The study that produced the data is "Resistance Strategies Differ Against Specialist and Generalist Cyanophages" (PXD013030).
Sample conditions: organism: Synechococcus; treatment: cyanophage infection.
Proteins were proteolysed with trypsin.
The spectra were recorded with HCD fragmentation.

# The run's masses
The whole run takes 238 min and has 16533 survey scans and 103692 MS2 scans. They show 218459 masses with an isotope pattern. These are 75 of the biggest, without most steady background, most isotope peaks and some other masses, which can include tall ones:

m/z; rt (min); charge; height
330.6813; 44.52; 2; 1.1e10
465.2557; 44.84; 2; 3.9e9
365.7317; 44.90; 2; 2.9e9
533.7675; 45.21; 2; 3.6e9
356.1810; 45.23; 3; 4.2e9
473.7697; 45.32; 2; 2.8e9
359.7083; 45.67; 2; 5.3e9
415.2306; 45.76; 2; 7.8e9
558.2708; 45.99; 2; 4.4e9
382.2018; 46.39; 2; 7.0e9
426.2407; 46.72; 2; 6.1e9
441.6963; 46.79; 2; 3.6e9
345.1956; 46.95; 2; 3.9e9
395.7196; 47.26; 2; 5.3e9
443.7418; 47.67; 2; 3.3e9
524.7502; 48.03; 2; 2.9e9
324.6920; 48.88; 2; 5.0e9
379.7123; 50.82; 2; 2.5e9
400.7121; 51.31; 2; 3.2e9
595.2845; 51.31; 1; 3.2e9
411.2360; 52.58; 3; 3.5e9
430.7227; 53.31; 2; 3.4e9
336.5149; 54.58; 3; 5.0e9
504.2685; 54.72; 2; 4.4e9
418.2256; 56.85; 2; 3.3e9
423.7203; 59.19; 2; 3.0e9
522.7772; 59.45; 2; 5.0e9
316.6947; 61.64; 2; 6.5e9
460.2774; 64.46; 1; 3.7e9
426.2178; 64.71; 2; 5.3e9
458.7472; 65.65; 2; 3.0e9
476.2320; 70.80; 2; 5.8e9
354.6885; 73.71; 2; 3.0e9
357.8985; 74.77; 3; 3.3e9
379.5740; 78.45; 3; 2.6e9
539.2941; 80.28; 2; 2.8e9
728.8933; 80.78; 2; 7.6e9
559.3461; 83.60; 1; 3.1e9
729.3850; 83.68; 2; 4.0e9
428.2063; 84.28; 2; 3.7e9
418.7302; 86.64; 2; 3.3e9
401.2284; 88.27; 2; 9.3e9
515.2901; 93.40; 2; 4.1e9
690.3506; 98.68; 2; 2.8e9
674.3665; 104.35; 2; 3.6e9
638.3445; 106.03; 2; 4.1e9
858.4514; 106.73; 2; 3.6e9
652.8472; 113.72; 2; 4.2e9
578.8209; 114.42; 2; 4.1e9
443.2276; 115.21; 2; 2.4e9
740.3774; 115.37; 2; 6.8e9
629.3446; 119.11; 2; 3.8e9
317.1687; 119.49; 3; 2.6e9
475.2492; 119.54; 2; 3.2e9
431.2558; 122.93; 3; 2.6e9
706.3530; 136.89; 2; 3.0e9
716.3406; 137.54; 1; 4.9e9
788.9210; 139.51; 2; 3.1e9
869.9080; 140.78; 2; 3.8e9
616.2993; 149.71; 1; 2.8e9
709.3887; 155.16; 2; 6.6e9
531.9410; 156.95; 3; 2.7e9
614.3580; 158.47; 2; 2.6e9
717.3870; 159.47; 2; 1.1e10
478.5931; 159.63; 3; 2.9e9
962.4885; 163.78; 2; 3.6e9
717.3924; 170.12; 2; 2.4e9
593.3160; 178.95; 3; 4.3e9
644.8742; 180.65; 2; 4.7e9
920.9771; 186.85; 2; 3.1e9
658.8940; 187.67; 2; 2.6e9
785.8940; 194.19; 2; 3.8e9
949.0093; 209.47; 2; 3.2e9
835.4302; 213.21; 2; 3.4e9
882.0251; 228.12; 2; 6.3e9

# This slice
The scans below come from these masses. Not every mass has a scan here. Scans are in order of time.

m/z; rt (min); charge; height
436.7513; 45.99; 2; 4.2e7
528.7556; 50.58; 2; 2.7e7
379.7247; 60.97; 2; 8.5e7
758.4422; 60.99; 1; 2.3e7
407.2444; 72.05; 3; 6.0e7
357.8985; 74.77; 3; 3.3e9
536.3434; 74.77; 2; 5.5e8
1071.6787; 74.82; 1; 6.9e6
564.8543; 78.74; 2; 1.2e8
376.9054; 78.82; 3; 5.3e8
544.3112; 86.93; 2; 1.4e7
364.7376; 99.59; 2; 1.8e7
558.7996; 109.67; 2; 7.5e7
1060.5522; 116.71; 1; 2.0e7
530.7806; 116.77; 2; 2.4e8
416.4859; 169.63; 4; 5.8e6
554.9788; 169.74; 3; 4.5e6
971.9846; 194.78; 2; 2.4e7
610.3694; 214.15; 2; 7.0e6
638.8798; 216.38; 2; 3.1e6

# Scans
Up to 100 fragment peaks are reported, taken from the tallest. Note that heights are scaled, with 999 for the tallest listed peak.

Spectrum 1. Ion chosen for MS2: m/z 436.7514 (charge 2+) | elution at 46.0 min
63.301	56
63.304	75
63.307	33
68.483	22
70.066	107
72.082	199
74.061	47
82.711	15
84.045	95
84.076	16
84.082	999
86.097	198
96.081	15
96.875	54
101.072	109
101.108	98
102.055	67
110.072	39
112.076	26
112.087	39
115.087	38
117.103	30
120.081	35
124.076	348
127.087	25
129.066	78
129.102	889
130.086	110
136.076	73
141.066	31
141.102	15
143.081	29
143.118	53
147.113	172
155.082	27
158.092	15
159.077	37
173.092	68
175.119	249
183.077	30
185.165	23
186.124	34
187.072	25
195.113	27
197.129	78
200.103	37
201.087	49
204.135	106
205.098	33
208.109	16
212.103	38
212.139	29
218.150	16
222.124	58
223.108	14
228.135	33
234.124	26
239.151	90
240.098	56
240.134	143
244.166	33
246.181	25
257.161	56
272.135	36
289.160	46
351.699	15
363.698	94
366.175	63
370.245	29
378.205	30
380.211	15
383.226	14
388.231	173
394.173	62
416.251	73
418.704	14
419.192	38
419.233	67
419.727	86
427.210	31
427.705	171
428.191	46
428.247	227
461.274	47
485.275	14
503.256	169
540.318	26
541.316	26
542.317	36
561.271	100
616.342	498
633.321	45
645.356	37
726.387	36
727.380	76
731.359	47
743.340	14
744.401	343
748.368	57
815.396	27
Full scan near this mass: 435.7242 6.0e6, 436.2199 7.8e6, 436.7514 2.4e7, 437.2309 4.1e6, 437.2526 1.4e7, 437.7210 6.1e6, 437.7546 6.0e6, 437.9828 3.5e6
Assignments: 175.119 is y1 | 289.160 is y2 | 388.231 is y3 | 503.256 is y4 | 616.342 is y5 | 744.401 is y6 | 257.161 is b2 | 370.245 is b3 | 485.275 is b4 | 158.092 is y1-17 | 272.135 is y2-17 | 726.387 is y6-18 | 727.380 is y6-17 | 363.698 is y6-18(2+) | 239.151 is b2-18 | 240.134 is b2-17 | 101.108 is a1 | 72.082 is imm. V | 84.045 is imm. Q-17 | 84.082 is imm. K-17 | 86.097 is imm. L/I | 101.072 is imm. Q | 112.087 is imm. R-17
Interpretation: KQLDVNR
Posterior probability: 0.99

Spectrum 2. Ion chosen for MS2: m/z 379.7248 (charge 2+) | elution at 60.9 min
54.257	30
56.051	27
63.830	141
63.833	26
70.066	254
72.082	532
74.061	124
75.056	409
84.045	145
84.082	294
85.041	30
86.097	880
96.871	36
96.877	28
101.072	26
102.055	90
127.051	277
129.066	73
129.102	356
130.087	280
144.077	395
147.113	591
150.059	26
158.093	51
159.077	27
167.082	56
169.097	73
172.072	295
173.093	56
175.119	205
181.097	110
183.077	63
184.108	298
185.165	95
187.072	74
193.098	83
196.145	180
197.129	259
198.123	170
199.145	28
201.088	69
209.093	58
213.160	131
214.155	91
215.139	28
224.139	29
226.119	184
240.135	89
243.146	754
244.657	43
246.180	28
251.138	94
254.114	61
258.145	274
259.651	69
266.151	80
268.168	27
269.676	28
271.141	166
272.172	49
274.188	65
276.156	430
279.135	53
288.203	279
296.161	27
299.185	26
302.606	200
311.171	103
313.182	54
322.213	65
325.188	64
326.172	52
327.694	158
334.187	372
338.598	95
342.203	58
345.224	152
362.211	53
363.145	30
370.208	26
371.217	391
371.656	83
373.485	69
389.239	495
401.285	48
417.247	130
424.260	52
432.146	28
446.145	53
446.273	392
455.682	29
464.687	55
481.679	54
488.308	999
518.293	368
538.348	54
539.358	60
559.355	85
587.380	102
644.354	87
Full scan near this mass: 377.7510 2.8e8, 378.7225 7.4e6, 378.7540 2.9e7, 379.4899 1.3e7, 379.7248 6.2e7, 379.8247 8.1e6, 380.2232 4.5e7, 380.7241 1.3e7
Assignments: 147.113 is y1 | 276.156 is y2 | 389.239 is y3 | 488.308 is y4 | 244.657 is y4(2+) | 587.380 is y5 | 172.072 is b2 | 271.141 is b3 | 370.208 is b4 | 129.102 is y1-18 | 130.087 is y1-17 | 258.145 is y2-18 | 254.114 is b3-17 | 144.077 is a2 | 243.146 is a3 | 185.165 is int. VL-28 | 199.145 is int. VV | 213.160 is int. VL | 342.203 is int. VLE | 72.082 is imm. V | 84.045 is imm. E-18 | 84.082 is imm. K-17 | 86.097 is imm. L/I | 102.055 is imm. E
Interpretation: NGVVLEK
Posterior probability: 0.95

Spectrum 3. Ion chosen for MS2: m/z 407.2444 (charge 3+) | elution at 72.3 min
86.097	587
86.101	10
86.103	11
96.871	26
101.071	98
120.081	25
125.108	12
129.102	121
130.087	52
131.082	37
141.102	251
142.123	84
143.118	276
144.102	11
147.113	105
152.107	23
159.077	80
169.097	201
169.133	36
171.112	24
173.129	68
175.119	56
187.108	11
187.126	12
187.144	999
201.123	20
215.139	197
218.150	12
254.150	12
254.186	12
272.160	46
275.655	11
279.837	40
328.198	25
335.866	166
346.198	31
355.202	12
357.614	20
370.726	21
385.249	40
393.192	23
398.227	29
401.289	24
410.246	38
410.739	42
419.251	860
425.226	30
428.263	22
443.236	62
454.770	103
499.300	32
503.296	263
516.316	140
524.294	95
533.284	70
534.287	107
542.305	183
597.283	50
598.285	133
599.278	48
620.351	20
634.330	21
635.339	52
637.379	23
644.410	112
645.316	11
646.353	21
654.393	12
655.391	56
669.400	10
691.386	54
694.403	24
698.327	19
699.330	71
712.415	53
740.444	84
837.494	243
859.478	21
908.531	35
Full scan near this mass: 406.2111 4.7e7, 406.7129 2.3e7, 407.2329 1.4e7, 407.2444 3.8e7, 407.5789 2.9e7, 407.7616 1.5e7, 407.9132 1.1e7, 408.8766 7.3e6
Assignments: 147.113 is y1 | 218.150 is y2 | 740.444 is y7 | 370.726 is y7(2+) | 837.494 is y8 | 419.251 is y8(2+) | 908.531 is y9 | 454.770 is y9(2+) | 503.296 is y10(2+) | 335.866 is y10(3+) | 215.139 is b2 | 129.102 is y1-18 | 130.087 is y1-17 | 201.123 is y2-17 | 272.160 is y3-17 | 187.108 is y4-17(2+) | 410.246 is y8-18(2+) | 410.739 is y8-17(2+) | 187.144 is a2 | 141.102 is int. PA-28 | 169.097 is int. PA | 620.351 is int. PPRPTA | 86.097 is imm. L/I
Interpretation: TIPAPPRPTAAK
Posterior probability: 0.99

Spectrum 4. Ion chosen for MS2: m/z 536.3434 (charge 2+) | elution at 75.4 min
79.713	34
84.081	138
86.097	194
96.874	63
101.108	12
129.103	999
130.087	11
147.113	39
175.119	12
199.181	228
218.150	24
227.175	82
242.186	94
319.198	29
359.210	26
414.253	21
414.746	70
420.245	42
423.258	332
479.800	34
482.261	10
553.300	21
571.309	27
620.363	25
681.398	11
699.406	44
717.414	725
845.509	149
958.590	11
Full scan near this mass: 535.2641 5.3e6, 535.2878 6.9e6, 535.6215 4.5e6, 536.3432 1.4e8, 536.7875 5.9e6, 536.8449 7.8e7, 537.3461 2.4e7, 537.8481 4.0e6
Assignments: 147.113 is y1 | 218.150 is y2 | 319.198 is y3 | 420.245 is y4 | 620.363 is y6 | 717.414 is y7 | 359.210 is y7(2+) | 845.509 is y8 | 423.258 is y8(2+) | 958.590 is y9 | 479.800 is y9(2+) | 227.175 is b2 | 129.103 is y1-18 | 130.087 is y1-17 | 699.406 is y7-18 | 414.253 is y8-18(2+) | 414.746 is y8-17(2+) | 199.181 is a2 | 242.186 is int. LK | 571.309 is int. PSITTA | 84.081 is imm. K-17 | 86.097 is imm. L/I | 101.108 is imm. K
Interpretation: LLKPSITTAK
Posterior probability: 0.99

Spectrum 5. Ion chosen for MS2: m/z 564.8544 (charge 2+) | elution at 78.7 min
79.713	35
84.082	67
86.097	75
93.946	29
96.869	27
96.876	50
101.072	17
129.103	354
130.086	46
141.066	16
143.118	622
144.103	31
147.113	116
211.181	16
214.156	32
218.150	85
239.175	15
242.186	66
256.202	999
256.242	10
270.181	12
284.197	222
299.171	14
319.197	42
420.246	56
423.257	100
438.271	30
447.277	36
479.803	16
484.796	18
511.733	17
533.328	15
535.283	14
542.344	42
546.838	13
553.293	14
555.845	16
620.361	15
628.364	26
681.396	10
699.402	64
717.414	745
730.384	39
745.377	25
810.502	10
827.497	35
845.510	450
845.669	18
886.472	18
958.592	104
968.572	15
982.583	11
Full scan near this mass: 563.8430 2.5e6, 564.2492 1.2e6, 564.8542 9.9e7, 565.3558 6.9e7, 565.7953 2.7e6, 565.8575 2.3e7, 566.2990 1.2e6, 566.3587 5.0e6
Against scan 4, the neutral mass is about 57.02 Da heavier. Recurring here: that scan's y3, y4, y6, y7, y8, y8(2+), y9 and y9(2+). Shifted by that mass: that scan's b2 to 284.197.
Assignments: 147.113 is y1 | 218.150 is y2 | 319.197 is y3 | 420.246 is y4 | 533.328 is y5 | 620.361 is y6 | 717.414 is y7 | 845.510 is y8 | 423.257 is y8(2+) | 958.592 is y9 | 479.803 is y9(2+) | 284.197 is b2 | 810.502 is b7 | 129.103 is y1-18 | 130.086 is y1-17 | 699.402 is y7-18 | 827.497 is y8-18 | 447.277 is b8-18(2+) | 143.118 is a1 | 256.202 is a2 | 555.845 is parent-18(2+) | 242.186 is int. LK | 84.082 is imm. K-17 | 86.097 is imm. L/I
Interpretation: [+57.0215]-LLKPSITTAK
Posterior probability: 0.85

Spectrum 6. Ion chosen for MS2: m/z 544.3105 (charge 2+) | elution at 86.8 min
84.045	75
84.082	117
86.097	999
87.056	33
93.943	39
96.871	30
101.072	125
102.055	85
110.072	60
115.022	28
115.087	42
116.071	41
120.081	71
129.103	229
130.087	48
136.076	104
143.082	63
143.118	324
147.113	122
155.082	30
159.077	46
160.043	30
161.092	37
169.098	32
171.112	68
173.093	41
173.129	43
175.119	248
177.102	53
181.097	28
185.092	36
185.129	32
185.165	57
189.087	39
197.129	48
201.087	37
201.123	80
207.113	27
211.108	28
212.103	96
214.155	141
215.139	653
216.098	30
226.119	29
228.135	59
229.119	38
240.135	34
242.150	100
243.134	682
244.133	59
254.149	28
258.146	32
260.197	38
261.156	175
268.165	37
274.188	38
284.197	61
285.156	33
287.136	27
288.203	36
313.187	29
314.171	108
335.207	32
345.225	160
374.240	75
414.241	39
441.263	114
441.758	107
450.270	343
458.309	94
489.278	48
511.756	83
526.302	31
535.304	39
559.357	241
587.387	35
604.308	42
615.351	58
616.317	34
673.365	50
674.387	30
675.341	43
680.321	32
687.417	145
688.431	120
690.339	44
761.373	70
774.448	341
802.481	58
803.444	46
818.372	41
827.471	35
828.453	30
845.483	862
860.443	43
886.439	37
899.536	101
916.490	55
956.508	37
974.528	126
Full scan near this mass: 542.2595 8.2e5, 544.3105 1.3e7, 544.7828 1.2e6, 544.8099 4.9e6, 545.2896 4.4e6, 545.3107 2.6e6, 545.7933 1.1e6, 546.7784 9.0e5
Assignments: 175.119 is y1 | 274.188 is y2 | 345.225 is y3 | 458.309 is y4 | 559.357 is y5 | 687.417 is y6 | 774.448 is y7 | 845.483 is y8 | 974.528 is y9 | 243.134 is b2 | 314.171 is b3 | 335.207 is y6-18(2+) | 827.471 is y8-18 | 828.453 is y8-17 | 414.241 is y8-18(2+) | 956.508 is y9-18 | 215.139 is a2 | 535.304 is parent-18(2+) | 143.118 is int. AV-28 | 159.077 is int. AS | 171.112 is int. AV | 173.093 is int. EA-28 | 185.129 is int. IA | 201.087 is int. EA | 216.098 is int. SQ | 284.197 is int. IAV | 287.136 is int. ASQ | 84.045 is imm. E-18 | 86.097 is imm. L/I | 101.072 is imm. Q | 102.055 is imm. E
Interpretation: LEASQTIAVR
Posterior probability: 0.99

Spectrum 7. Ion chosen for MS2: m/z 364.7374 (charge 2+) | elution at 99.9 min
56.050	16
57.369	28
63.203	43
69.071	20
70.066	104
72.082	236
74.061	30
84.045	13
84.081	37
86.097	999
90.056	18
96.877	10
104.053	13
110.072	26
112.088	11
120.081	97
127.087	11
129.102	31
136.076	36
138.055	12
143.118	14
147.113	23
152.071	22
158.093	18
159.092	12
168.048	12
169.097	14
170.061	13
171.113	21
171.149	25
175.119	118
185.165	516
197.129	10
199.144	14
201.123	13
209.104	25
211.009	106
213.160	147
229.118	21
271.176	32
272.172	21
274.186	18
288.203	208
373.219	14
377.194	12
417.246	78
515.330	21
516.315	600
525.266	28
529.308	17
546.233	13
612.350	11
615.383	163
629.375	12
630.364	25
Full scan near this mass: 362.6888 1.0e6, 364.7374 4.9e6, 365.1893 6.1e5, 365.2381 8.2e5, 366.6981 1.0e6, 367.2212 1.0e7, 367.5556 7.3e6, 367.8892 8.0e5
Assignments: no assignments
Interpretation: no peptide assigned

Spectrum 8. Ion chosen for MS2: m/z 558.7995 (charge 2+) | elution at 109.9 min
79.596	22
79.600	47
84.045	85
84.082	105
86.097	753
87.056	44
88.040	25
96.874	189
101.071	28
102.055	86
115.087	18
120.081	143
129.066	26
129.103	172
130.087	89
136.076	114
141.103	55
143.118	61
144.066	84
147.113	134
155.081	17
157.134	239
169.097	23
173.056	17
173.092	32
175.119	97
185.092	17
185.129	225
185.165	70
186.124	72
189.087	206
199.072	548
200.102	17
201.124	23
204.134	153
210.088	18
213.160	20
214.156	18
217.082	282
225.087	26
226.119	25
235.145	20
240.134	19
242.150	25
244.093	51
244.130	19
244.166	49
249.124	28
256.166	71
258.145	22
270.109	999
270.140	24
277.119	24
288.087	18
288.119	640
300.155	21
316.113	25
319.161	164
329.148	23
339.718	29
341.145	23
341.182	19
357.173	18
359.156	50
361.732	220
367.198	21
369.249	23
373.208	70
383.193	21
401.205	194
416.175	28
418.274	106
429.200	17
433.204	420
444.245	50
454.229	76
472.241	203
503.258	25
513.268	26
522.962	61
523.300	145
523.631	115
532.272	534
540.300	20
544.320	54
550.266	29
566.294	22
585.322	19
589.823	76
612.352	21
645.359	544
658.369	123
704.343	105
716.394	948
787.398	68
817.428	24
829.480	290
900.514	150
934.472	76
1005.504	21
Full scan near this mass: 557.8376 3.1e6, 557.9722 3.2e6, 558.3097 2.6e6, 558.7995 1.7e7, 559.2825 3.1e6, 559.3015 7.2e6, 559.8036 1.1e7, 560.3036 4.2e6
Assignments: 147.113 is y1 | 319.161 is y2 | 433.204 is y3 | 532.272 is y4 | 645.359 is y5 | 716.394 is y6 | 829.480 is y7 | 900.514 is y8 | 217.082 is b2 | 288.119 is b3 | 401.205 is b4 | 472.241 is b5 | 585.322 is b6 | 129.103 is y1-18 | 130.087 is y1-17 | 416.175 is y3-17 | 199.072 is b2-18 | 270.109 is b3-18 | 383.193 is b4-18 | 454.229 is b5-18 | 88.040 is a1 | 189.087 is a2 | 373.208 is a4 | 444.245 is a5 | 155.081 is int. TA-18 | 157.134 is int. AL-28 | 173.092 is int. TA | 185.129 is int. AL | 185.165 is int. IV-28 | 213.160 is int. IV | 256.166 is int. ALA | 369.249 is int. ALAI | 84.082 is imm. K-17 | 86.097 is imm. L/I | 87.056 is imm. N
Interpretation: DTALAIVND[+57.0215]K
Posterior probability: 0.70

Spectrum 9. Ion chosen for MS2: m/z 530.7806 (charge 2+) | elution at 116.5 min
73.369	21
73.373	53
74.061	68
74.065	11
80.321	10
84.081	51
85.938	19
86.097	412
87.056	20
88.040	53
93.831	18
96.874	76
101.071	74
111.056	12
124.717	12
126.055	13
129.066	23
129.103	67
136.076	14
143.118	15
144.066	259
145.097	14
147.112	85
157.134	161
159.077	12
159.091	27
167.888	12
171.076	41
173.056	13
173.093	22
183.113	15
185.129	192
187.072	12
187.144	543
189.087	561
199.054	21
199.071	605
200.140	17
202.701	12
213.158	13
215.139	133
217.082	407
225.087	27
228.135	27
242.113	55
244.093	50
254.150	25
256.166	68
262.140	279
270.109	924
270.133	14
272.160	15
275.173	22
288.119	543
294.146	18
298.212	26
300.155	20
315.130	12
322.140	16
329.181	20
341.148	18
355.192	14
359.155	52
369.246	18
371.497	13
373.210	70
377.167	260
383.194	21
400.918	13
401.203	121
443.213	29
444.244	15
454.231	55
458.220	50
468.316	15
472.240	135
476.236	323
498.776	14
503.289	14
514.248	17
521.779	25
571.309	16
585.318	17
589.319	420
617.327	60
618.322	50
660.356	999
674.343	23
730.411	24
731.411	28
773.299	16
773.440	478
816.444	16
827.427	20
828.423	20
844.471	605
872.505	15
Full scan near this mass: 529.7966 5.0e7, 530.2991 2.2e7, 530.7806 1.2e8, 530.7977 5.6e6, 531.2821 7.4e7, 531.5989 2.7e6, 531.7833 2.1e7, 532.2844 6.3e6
Assignments: 147.112 is y1 | 262.140 is y2 | 377.167 is y3 | 476.236 is y4 | 589.319 is y5 | 660.356 is y6 | 773.440 is y7 | 844.471 is y8 | 217.082 is b2 | 288.119 is b3 | 401.203 is b4 | 472.240 is b5 | 129.103 is y1-18 | 359.155 is y3-18 | 458.220 is y4-18 | 571.309 is y5-18 | 199.071 is b2-18 | 270.109 is b3-18 | 383.194 is b4-18 | 454.231 is b5-18 | 88.040 is a1 | 189.087 is a2 | 373.210 is a4 | 444.244 is a5 | 521.779 is parent-18(2+) | 145.097 is int. TA-28 | 157.134 is int. AL-28 | 173.093 is int. TA | 185.129 is int. AL | 213.158 is int. IV | 256.166 is int. ALA | 298.212 is int. LAI | 369.246 is int. ALAI | 443.213 is int. IVN[+0.9840]D | 74.061 is imm. T | 84.081 is imm. K-17 | 86.097 is imm. L/I
Interpretation: DTALAIVN[+0.9840]DK
Posterior probability: 0.99

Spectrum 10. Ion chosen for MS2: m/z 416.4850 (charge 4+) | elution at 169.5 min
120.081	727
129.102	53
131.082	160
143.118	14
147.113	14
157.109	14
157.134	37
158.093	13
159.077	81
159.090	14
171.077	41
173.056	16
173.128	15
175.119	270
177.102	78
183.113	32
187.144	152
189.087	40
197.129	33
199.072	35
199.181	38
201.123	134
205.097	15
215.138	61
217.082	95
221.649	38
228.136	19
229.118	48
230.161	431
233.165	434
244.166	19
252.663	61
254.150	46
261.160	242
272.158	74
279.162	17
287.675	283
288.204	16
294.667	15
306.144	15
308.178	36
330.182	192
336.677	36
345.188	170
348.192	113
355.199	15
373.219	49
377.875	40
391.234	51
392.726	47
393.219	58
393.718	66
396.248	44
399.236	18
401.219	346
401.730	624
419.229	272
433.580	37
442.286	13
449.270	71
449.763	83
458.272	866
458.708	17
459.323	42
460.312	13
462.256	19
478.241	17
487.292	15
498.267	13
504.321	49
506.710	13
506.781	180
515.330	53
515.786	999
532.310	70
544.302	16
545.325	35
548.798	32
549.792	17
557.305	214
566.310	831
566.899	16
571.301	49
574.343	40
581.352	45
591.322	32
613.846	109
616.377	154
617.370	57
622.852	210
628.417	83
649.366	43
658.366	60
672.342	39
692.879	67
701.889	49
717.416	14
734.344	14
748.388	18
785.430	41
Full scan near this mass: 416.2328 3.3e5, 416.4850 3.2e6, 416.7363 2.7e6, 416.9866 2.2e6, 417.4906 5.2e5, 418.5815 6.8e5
Assignments: 175.119 is y1 | 230.161 is y3(2+) | 574.343 is y4 | 287.675 is y4(2+) | 345.188 is y5(2+) | 401.730 is y6(2+) | 458.272 is y7(2+) | 515.786 is y8(2+) | 566.310 is y9(2+) | 377.875 is y9(3+) | 622.852 is y10(2+) | 658.366 is y11(2+) | 701.889 is y12(2+) | 261.160 is b2 | 348.192 is b3 | 419.229 is b4 | 532.310 is b5 | 748.388 is b7 | 157.109 is y1-18 | 158.093 is y1-17 | 442.286 is y3-17 | 221.649 is y3-17(2+) | 279.162 is y4-17(2+) | 672.342 is y5-17 | 336.677 is y5-17(2+) | 785.430 is y6-17 | 392.726 is y6-18(2+) | 393.219 is y6-17(2+) | 449.270 is y7-18(2+) | 449.763 is y7-17(2+) | 506.781 is y8-18(2+) | 613.846 is y10-18(2+) | 649.366 is y11-18(2+) | 692.879 is y12-18(2+) | 330.182 is b3-18 | 401.219 is b4-18 | 233.165 is a2 | 391.234 is a4 | 504.321 is a5 | 131.082 is int. SA-28 | 159.077 is int. SA | 173.128 is int. IS-28 | 183.113 is int. IS-18 | 187.144 is int. IT-28 | 189.087 is int. TD-28 | 197.129 is int. IT-18 | 199.072 is int. TD-18 | 201.123 is int. IS | 215.138 is int. IT | 217.082 is int. TD | 229.118 is int. DL | 120.081 is imm. F
Interpretation: FISAITDLLDDKRR
Posterior probability: 0.99

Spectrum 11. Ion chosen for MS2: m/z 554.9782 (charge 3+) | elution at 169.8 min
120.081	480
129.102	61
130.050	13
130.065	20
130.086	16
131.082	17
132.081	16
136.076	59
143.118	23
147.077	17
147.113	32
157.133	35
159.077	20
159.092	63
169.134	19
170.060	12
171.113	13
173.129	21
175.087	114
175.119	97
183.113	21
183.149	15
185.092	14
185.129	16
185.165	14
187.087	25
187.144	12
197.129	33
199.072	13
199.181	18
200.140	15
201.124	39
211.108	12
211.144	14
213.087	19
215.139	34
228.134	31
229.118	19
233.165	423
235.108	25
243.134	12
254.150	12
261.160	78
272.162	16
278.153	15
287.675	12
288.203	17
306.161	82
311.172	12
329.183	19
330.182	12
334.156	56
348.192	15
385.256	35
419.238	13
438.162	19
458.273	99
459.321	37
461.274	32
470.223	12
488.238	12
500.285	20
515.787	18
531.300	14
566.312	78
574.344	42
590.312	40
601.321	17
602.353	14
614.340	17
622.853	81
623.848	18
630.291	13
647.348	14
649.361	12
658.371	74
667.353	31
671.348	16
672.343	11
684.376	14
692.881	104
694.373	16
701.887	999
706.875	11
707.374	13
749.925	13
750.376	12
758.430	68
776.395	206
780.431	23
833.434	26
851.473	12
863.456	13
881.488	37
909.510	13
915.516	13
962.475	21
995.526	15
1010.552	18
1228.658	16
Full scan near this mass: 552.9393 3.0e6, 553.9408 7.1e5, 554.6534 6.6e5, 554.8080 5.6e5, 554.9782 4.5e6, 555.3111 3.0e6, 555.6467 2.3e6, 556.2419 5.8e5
The same neutral mass as scan 10, in a different charge state and at about the same time. Shared peaks include scan 10's y4, y4(2+), y7(2+), y8(2+), y9(2+), y10(2+), y11(2+) and y12(2+).
Assignments: 175.119 is y1 | 574.344 is y4 | 287.675 is y4(2+) | 458.273 is y7(2+) | 515.787 is y8(2+) | 566.312 is y9(2+) | 622.853 is y10(2+) | 658.371 is y11(2+) | 701.887 is y12(2+) | 758.430 is y13(2+) | 261.160 is b2 | 348.192 is b3 | 672.343 is y5-17 | 614.340 is y10-17(2+) | 649.361 is y11-18(2+) | 692.881 is y12-18(2+) | 330.182 is b3-18 | 233.165 is a2 | 131.082 is int. SA-28 | 157.133 is int. AI-28 | 159.077 is int. SA | 173.129 is int. IS-28 | 183.113 is int. IS-18 | 185.129 is int. AI | 187.144 is int. IT-28 | 197.129 is int. IT-18 | 201.124 is int. IS | 215.139 is int. IT | 229.118 is int. DL | 254.150 is int. ISA-18 | 272.162 is int. ISA | 120.081 is imm. F
Interpretation: FISAITDLLDDKRR
Posterior probability: 0.99

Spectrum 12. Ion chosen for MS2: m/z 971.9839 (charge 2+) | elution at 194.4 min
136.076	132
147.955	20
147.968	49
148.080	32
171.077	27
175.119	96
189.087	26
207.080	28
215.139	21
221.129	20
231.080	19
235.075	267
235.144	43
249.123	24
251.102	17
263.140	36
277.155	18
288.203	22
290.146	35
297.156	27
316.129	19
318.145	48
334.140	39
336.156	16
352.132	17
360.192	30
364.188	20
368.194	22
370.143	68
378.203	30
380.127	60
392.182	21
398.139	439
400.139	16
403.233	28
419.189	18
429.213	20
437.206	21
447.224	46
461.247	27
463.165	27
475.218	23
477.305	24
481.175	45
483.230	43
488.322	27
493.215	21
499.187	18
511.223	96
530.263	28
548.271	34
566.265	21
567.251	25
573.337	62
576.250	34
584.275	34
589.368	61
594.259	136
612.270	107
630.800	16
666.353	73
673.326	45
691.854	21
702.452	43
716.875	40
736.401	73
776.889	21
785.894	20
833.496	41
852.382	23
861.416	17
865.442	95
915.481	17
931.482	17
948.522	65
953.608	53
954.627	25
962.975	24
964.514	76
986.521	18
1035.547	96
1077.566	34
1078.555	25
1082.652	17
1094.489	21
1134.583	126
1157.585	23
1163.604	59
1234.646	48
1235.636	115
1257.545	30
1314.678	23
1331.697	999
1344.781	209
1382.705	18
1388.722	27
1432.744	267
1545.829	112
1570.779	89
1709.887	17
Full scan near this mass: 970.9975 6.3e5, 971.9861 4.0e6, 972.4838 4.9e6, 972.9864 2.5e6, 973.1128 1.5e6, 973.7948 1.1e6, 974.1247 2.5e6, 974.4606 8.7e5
Assignments: 175.119 is y1 | 290.146 is y2 | 403.233 is y3 | 573.337 is y5 | 736.401 is y6 | 865.442 is y7 | 964.514 is y8 | 1035.547 is y9 | 1163.604 is y10 | 1234.646 is y11 | 1331.697 is y12 | 666.353 is y12(2+) | 1432.744 is y13 | 716.875 is y13(2+) | 1545.829 is y14 | 235.075 is b2 | 398.139 is b3 | 511.223 is b4 | 612.270 is b5 | 1314.678 is y12-17 | 171.077 is b2-64 | 334.140 is b3-64 | 380.127 is b3-18 | 447.224 is b4-64 | 493.215 is b4-18 | 548.271 is b5-64 | 594.259 is b5-18 | 207.080 is a2 | 370.143 is a3 | 483.230 is a4 | 584.275 is a5 | 962.975 is parent-18(2+) | 215.139 is int. LT | 251.102 is int. SY | 277.155 is int. YL | 297.156 is int. PAQ | 360.192 is int. YLT-18 | 364.188 is int. SYL | 368.194 is int. PAQA | 378.203 is int. YLT | 392.182 is int. VEY | 136.076 is imm. Y
Interpretation: M[+15.9949]SYLTPAQAVEYGLIDR
Posterior probability: 0.99

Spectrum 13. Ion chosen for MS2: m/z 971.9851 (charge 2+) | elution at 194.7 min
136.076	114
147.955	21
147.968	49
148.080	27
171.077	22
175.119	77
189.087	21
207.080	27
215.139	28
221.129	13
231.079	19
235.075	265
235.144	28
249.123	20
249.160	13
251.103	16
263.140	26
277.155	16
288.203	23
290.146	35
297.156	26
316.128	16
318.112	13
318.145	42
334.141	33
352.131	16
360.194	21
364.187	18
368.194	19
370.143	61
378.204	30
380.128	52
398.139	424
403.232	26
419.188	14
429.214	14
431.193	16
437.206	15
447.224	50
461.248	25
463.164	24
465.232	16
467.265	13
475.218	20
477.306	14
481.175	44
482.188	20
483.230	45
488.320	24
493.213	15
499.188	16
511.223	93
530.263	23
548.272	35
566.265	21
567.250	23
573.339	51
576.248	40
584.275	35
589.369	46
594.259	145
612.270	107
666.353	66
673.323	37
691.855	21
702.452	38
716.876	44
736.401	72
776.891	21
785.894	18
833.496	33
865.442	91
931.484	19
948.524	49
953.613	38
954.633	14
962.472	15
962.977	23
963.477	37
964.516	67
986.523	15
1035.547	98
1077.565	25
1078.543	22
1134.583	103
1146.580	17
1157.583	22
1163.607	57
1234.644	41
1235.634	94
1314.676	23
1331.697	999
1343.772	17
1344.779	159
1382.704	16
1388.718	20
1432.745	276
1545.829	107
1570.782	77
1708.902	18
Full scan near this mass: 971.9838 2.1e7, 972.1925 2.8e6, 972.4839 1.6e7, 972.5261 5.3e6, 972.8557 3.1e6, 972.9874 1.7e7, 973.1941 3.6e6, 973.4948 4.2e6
Same precursor as scan 12 and at about the same time. The peaks in common include that scan's y9, y10, y11, y12, y12(2+), y13, y13(2+) and y14.
Assignments: 175.119 is y1 | 290.146 is y2 | 403.232 is y3 | 573.339 is y5 | 736.401 is y6 | 865.442 is y7 | 964.516 is y8 | 1035.547 is y9 | 1163.607 is y10 | 1234.644 is y11 | 1331.697 is y12 | 666.353 is y12(2+) | 1432.745 is y13 | 716.876 is y13(2+) | 1545.829 is y14 | 1708.902 is y15 | 235.075 is b2 | 398.139 is b3 | 511.223 is b4 | 612.270 is b5 | 1146.580 is y10-17 | 1314.676 is y12-17 | 171.077 is b2-64 | 334.141 is b3-64 | 380.128 is b3-18 | 447.224 is b4-64 | 493.213 is b4-18 | 548.272 is b5-64 | 594.259 is b5-18 | 207.080 is a2 | 370.143 is a3 | 483.230 is a4 | 584.275 is a5 | 962.977 is parent-18(2+) | 963.477 is parent-17(2+) | 215.139 is int. LT | 249.160 is int. YL-28 | 251.103 is int. SY | 277.155 is int. YL | 297.156 is int. PAQ | 360.194 is int. YLT-18 | 364.187 is int. SYL | 368.194 is int. PAQA | 378.204 is int. YLT | 465.232 is int. SYLT | 467.265 is int. PAQAV | 136.076 is imm. Y
Interpretation: M[+15.9949]SYLTPAQAVEYGLIDR
Posterior probability: 0.99

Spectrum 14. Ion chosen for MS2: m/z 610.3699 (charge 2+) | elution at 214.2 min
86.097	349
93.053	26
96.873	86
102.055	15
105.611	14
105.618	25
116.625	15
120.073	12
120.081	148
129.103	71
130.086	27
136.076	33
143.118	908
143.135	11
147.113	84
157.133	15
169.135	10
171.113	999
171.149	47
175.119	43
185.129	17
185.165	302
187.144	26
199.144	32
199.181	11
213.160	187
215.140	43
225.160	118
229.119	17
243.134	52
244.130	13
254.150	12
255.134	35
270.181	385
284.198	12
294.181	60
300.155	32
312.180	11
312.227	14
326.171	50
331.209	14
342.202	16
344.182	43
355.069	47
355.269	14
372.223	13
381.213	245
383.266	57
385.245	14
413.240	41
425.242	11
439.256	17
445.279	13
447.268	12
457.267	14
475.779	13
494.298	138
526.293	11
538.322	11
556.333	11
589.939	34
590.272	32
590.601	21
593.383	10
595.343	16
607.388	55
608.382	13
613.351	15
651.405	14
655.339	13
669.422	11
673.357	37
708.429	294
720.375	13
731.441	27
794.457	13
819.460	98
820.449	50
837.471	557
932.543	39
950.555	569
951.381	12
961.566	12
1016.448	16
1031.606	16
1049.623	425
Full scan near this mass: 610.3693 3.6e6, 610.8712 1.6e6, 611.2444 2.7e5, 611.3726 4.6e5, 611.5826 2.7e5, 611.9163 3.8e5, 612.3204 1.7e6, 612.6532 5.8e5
Assignments: 147.113 is y1 | 294.181 is y2 | 381.213 is y3 | 494.298 is y4 | 607.388 is y5 | 708.429 is y6 | 837.471 is y7 | 950.555 is y8 | 475.779 is y8(2+) | 1049.623 is y9 | 171.113 is b2 | 270.181 is b3 | 383.266 is b4 | 613.351 is b6 | 129.103 is y1-18 | 130.086 is y1-17 | 819.460 is y7-18 | 820.449 is y7-17 | 932.543 is y8-18 | 1031.606 is y9-18 | 595.343 is b6-18 | 143.118 is a2 | 355.269 is a4 | 171.149 is int. VV-28 | 185.165 is int. VL-28 | 187.144 is int. TL-28 | 199.144 is int. VV | 213.160 is int. VL | 215.140 is int. TL | 243.134 is int. LE | 312.227 is int. VVL | 326.171 is int. LET-18 | 342.202 is int. VLE | 344.182 is int. LET | 457.267 is int. LETL | 86.097 is imm. L/I | 102.055 is imm. E | 120.081 is imm. F
Interpretation: AVVLETLLSFK
Posterior probability: 0.99

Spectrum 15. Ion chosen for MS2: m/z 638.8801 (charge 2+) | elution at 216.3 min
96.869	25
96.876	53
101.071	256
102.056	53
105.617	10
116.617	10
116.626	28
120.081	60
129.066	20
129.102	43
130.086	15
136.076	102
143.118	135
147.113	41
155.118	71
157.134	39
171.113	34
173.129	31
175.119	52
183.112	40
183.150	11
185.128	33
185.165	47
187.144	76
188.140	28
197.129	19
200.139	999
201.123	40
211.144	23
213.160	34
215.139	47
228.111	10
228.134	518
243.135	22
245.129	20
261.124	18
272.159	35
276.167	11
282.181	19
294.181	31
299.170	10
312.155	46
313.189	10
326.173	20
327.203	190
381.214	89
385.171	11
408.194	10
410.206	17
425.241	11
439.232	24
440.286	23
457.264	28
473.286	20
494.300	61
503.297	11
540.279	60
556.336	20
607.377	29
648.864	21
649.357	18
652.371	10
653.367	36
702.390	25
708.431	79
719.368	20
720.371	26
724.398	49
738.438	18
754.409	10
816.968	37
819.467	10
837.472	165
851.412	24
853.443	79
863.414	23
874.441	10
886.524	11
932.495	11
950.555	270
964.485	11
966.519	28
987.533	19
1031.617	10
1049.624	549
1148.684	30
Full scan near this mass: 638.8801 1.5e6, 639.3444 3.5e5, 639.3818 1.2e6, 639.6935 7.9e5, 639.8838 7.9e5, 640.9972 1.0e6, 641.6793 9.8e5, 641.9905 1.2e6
Compared with scan 14, the neutral mass is about 57.02 Da heavier. Shared peaks include scan 14's y2, y3, y4, y5, y6, y7, y8 and y9. Shifted by that mass: that scan's b2 to 228.134, b3 to 327.203, b4 to 440.286.
Assignments: 147.113 is y1 | 294.181 is y2 | 381.214 is y3 | 494.300 is y4 | 607.377 is y5 | 708.431 is y6 | 837.472 is y7 | 950.555 is y8 | 1049.624 is y9 | 1148.684 is y10 | 129.066 is b1 | 228.134 is b2 | 327.203 is b3 | 440.286 is b4 | 129.102 is y1-18 | 130.086 is y1-17 | 819.467 is y7-18 | 1031.617 is y9-18 | 652.371 is b6-18 | 101.071 is a1 | 200.139 is a2 | 173.129 is int. LS-28 | 183.112 is int. LS-18 | 185.165 is int. VL-28 | 187.144 is int. TL-28 | 197.129 is int. TL-18 | 201.123 is int. LS | 213.160 is int. VL | 215.139 is int. TL | 243.135 is int. LE | 457.264 is int. LETL | 102.056 is imm. E | 120.081 is imm. F
Interpretation: [+57.0215]-AVVLETLLSFK
Posterior probability: 0.85

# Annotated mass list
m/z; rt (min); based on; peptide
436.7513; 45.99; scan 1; KQLDVNR
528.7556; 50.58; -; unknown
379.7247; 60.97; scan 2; NGVVLEK
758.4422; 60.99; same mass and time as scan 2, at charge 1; NGVVLEK
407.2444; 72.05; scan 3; TIPAPPRPTAAK
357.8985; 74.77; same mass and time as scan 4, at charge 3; LLKPSITTAK
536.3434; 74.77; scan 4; LLKPSITTAK
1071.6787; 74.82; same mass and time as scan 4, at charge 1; LLKPSITTAK
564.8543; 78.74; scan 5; [+57.0215]-LLKPSITTAK
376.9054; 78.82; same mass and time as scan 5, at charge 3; [+57.0215]-LLKPSITTAK
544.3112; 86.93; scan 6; LEASQTIAVR
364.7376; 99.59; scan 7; unknown
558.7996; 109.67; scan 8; DTALAIVND[+57.0215]K (uncertain)
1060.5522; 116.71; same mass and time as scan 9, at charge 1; DTALAIVN[+0.9840]DK
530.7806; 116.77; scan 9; DTALAIVN[+0.9840]DK
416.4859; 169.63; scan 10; FISAITDLLDDKRR
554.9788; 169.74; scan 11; FISAITDLLDDKRR
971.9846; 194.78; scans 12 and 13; M[+15.9949]SYLTPAQAVEYGLIDR
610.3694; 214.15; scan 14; AVVLETLLSFK
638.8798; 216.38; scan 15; [+57.0215]-AVVLETLLSFK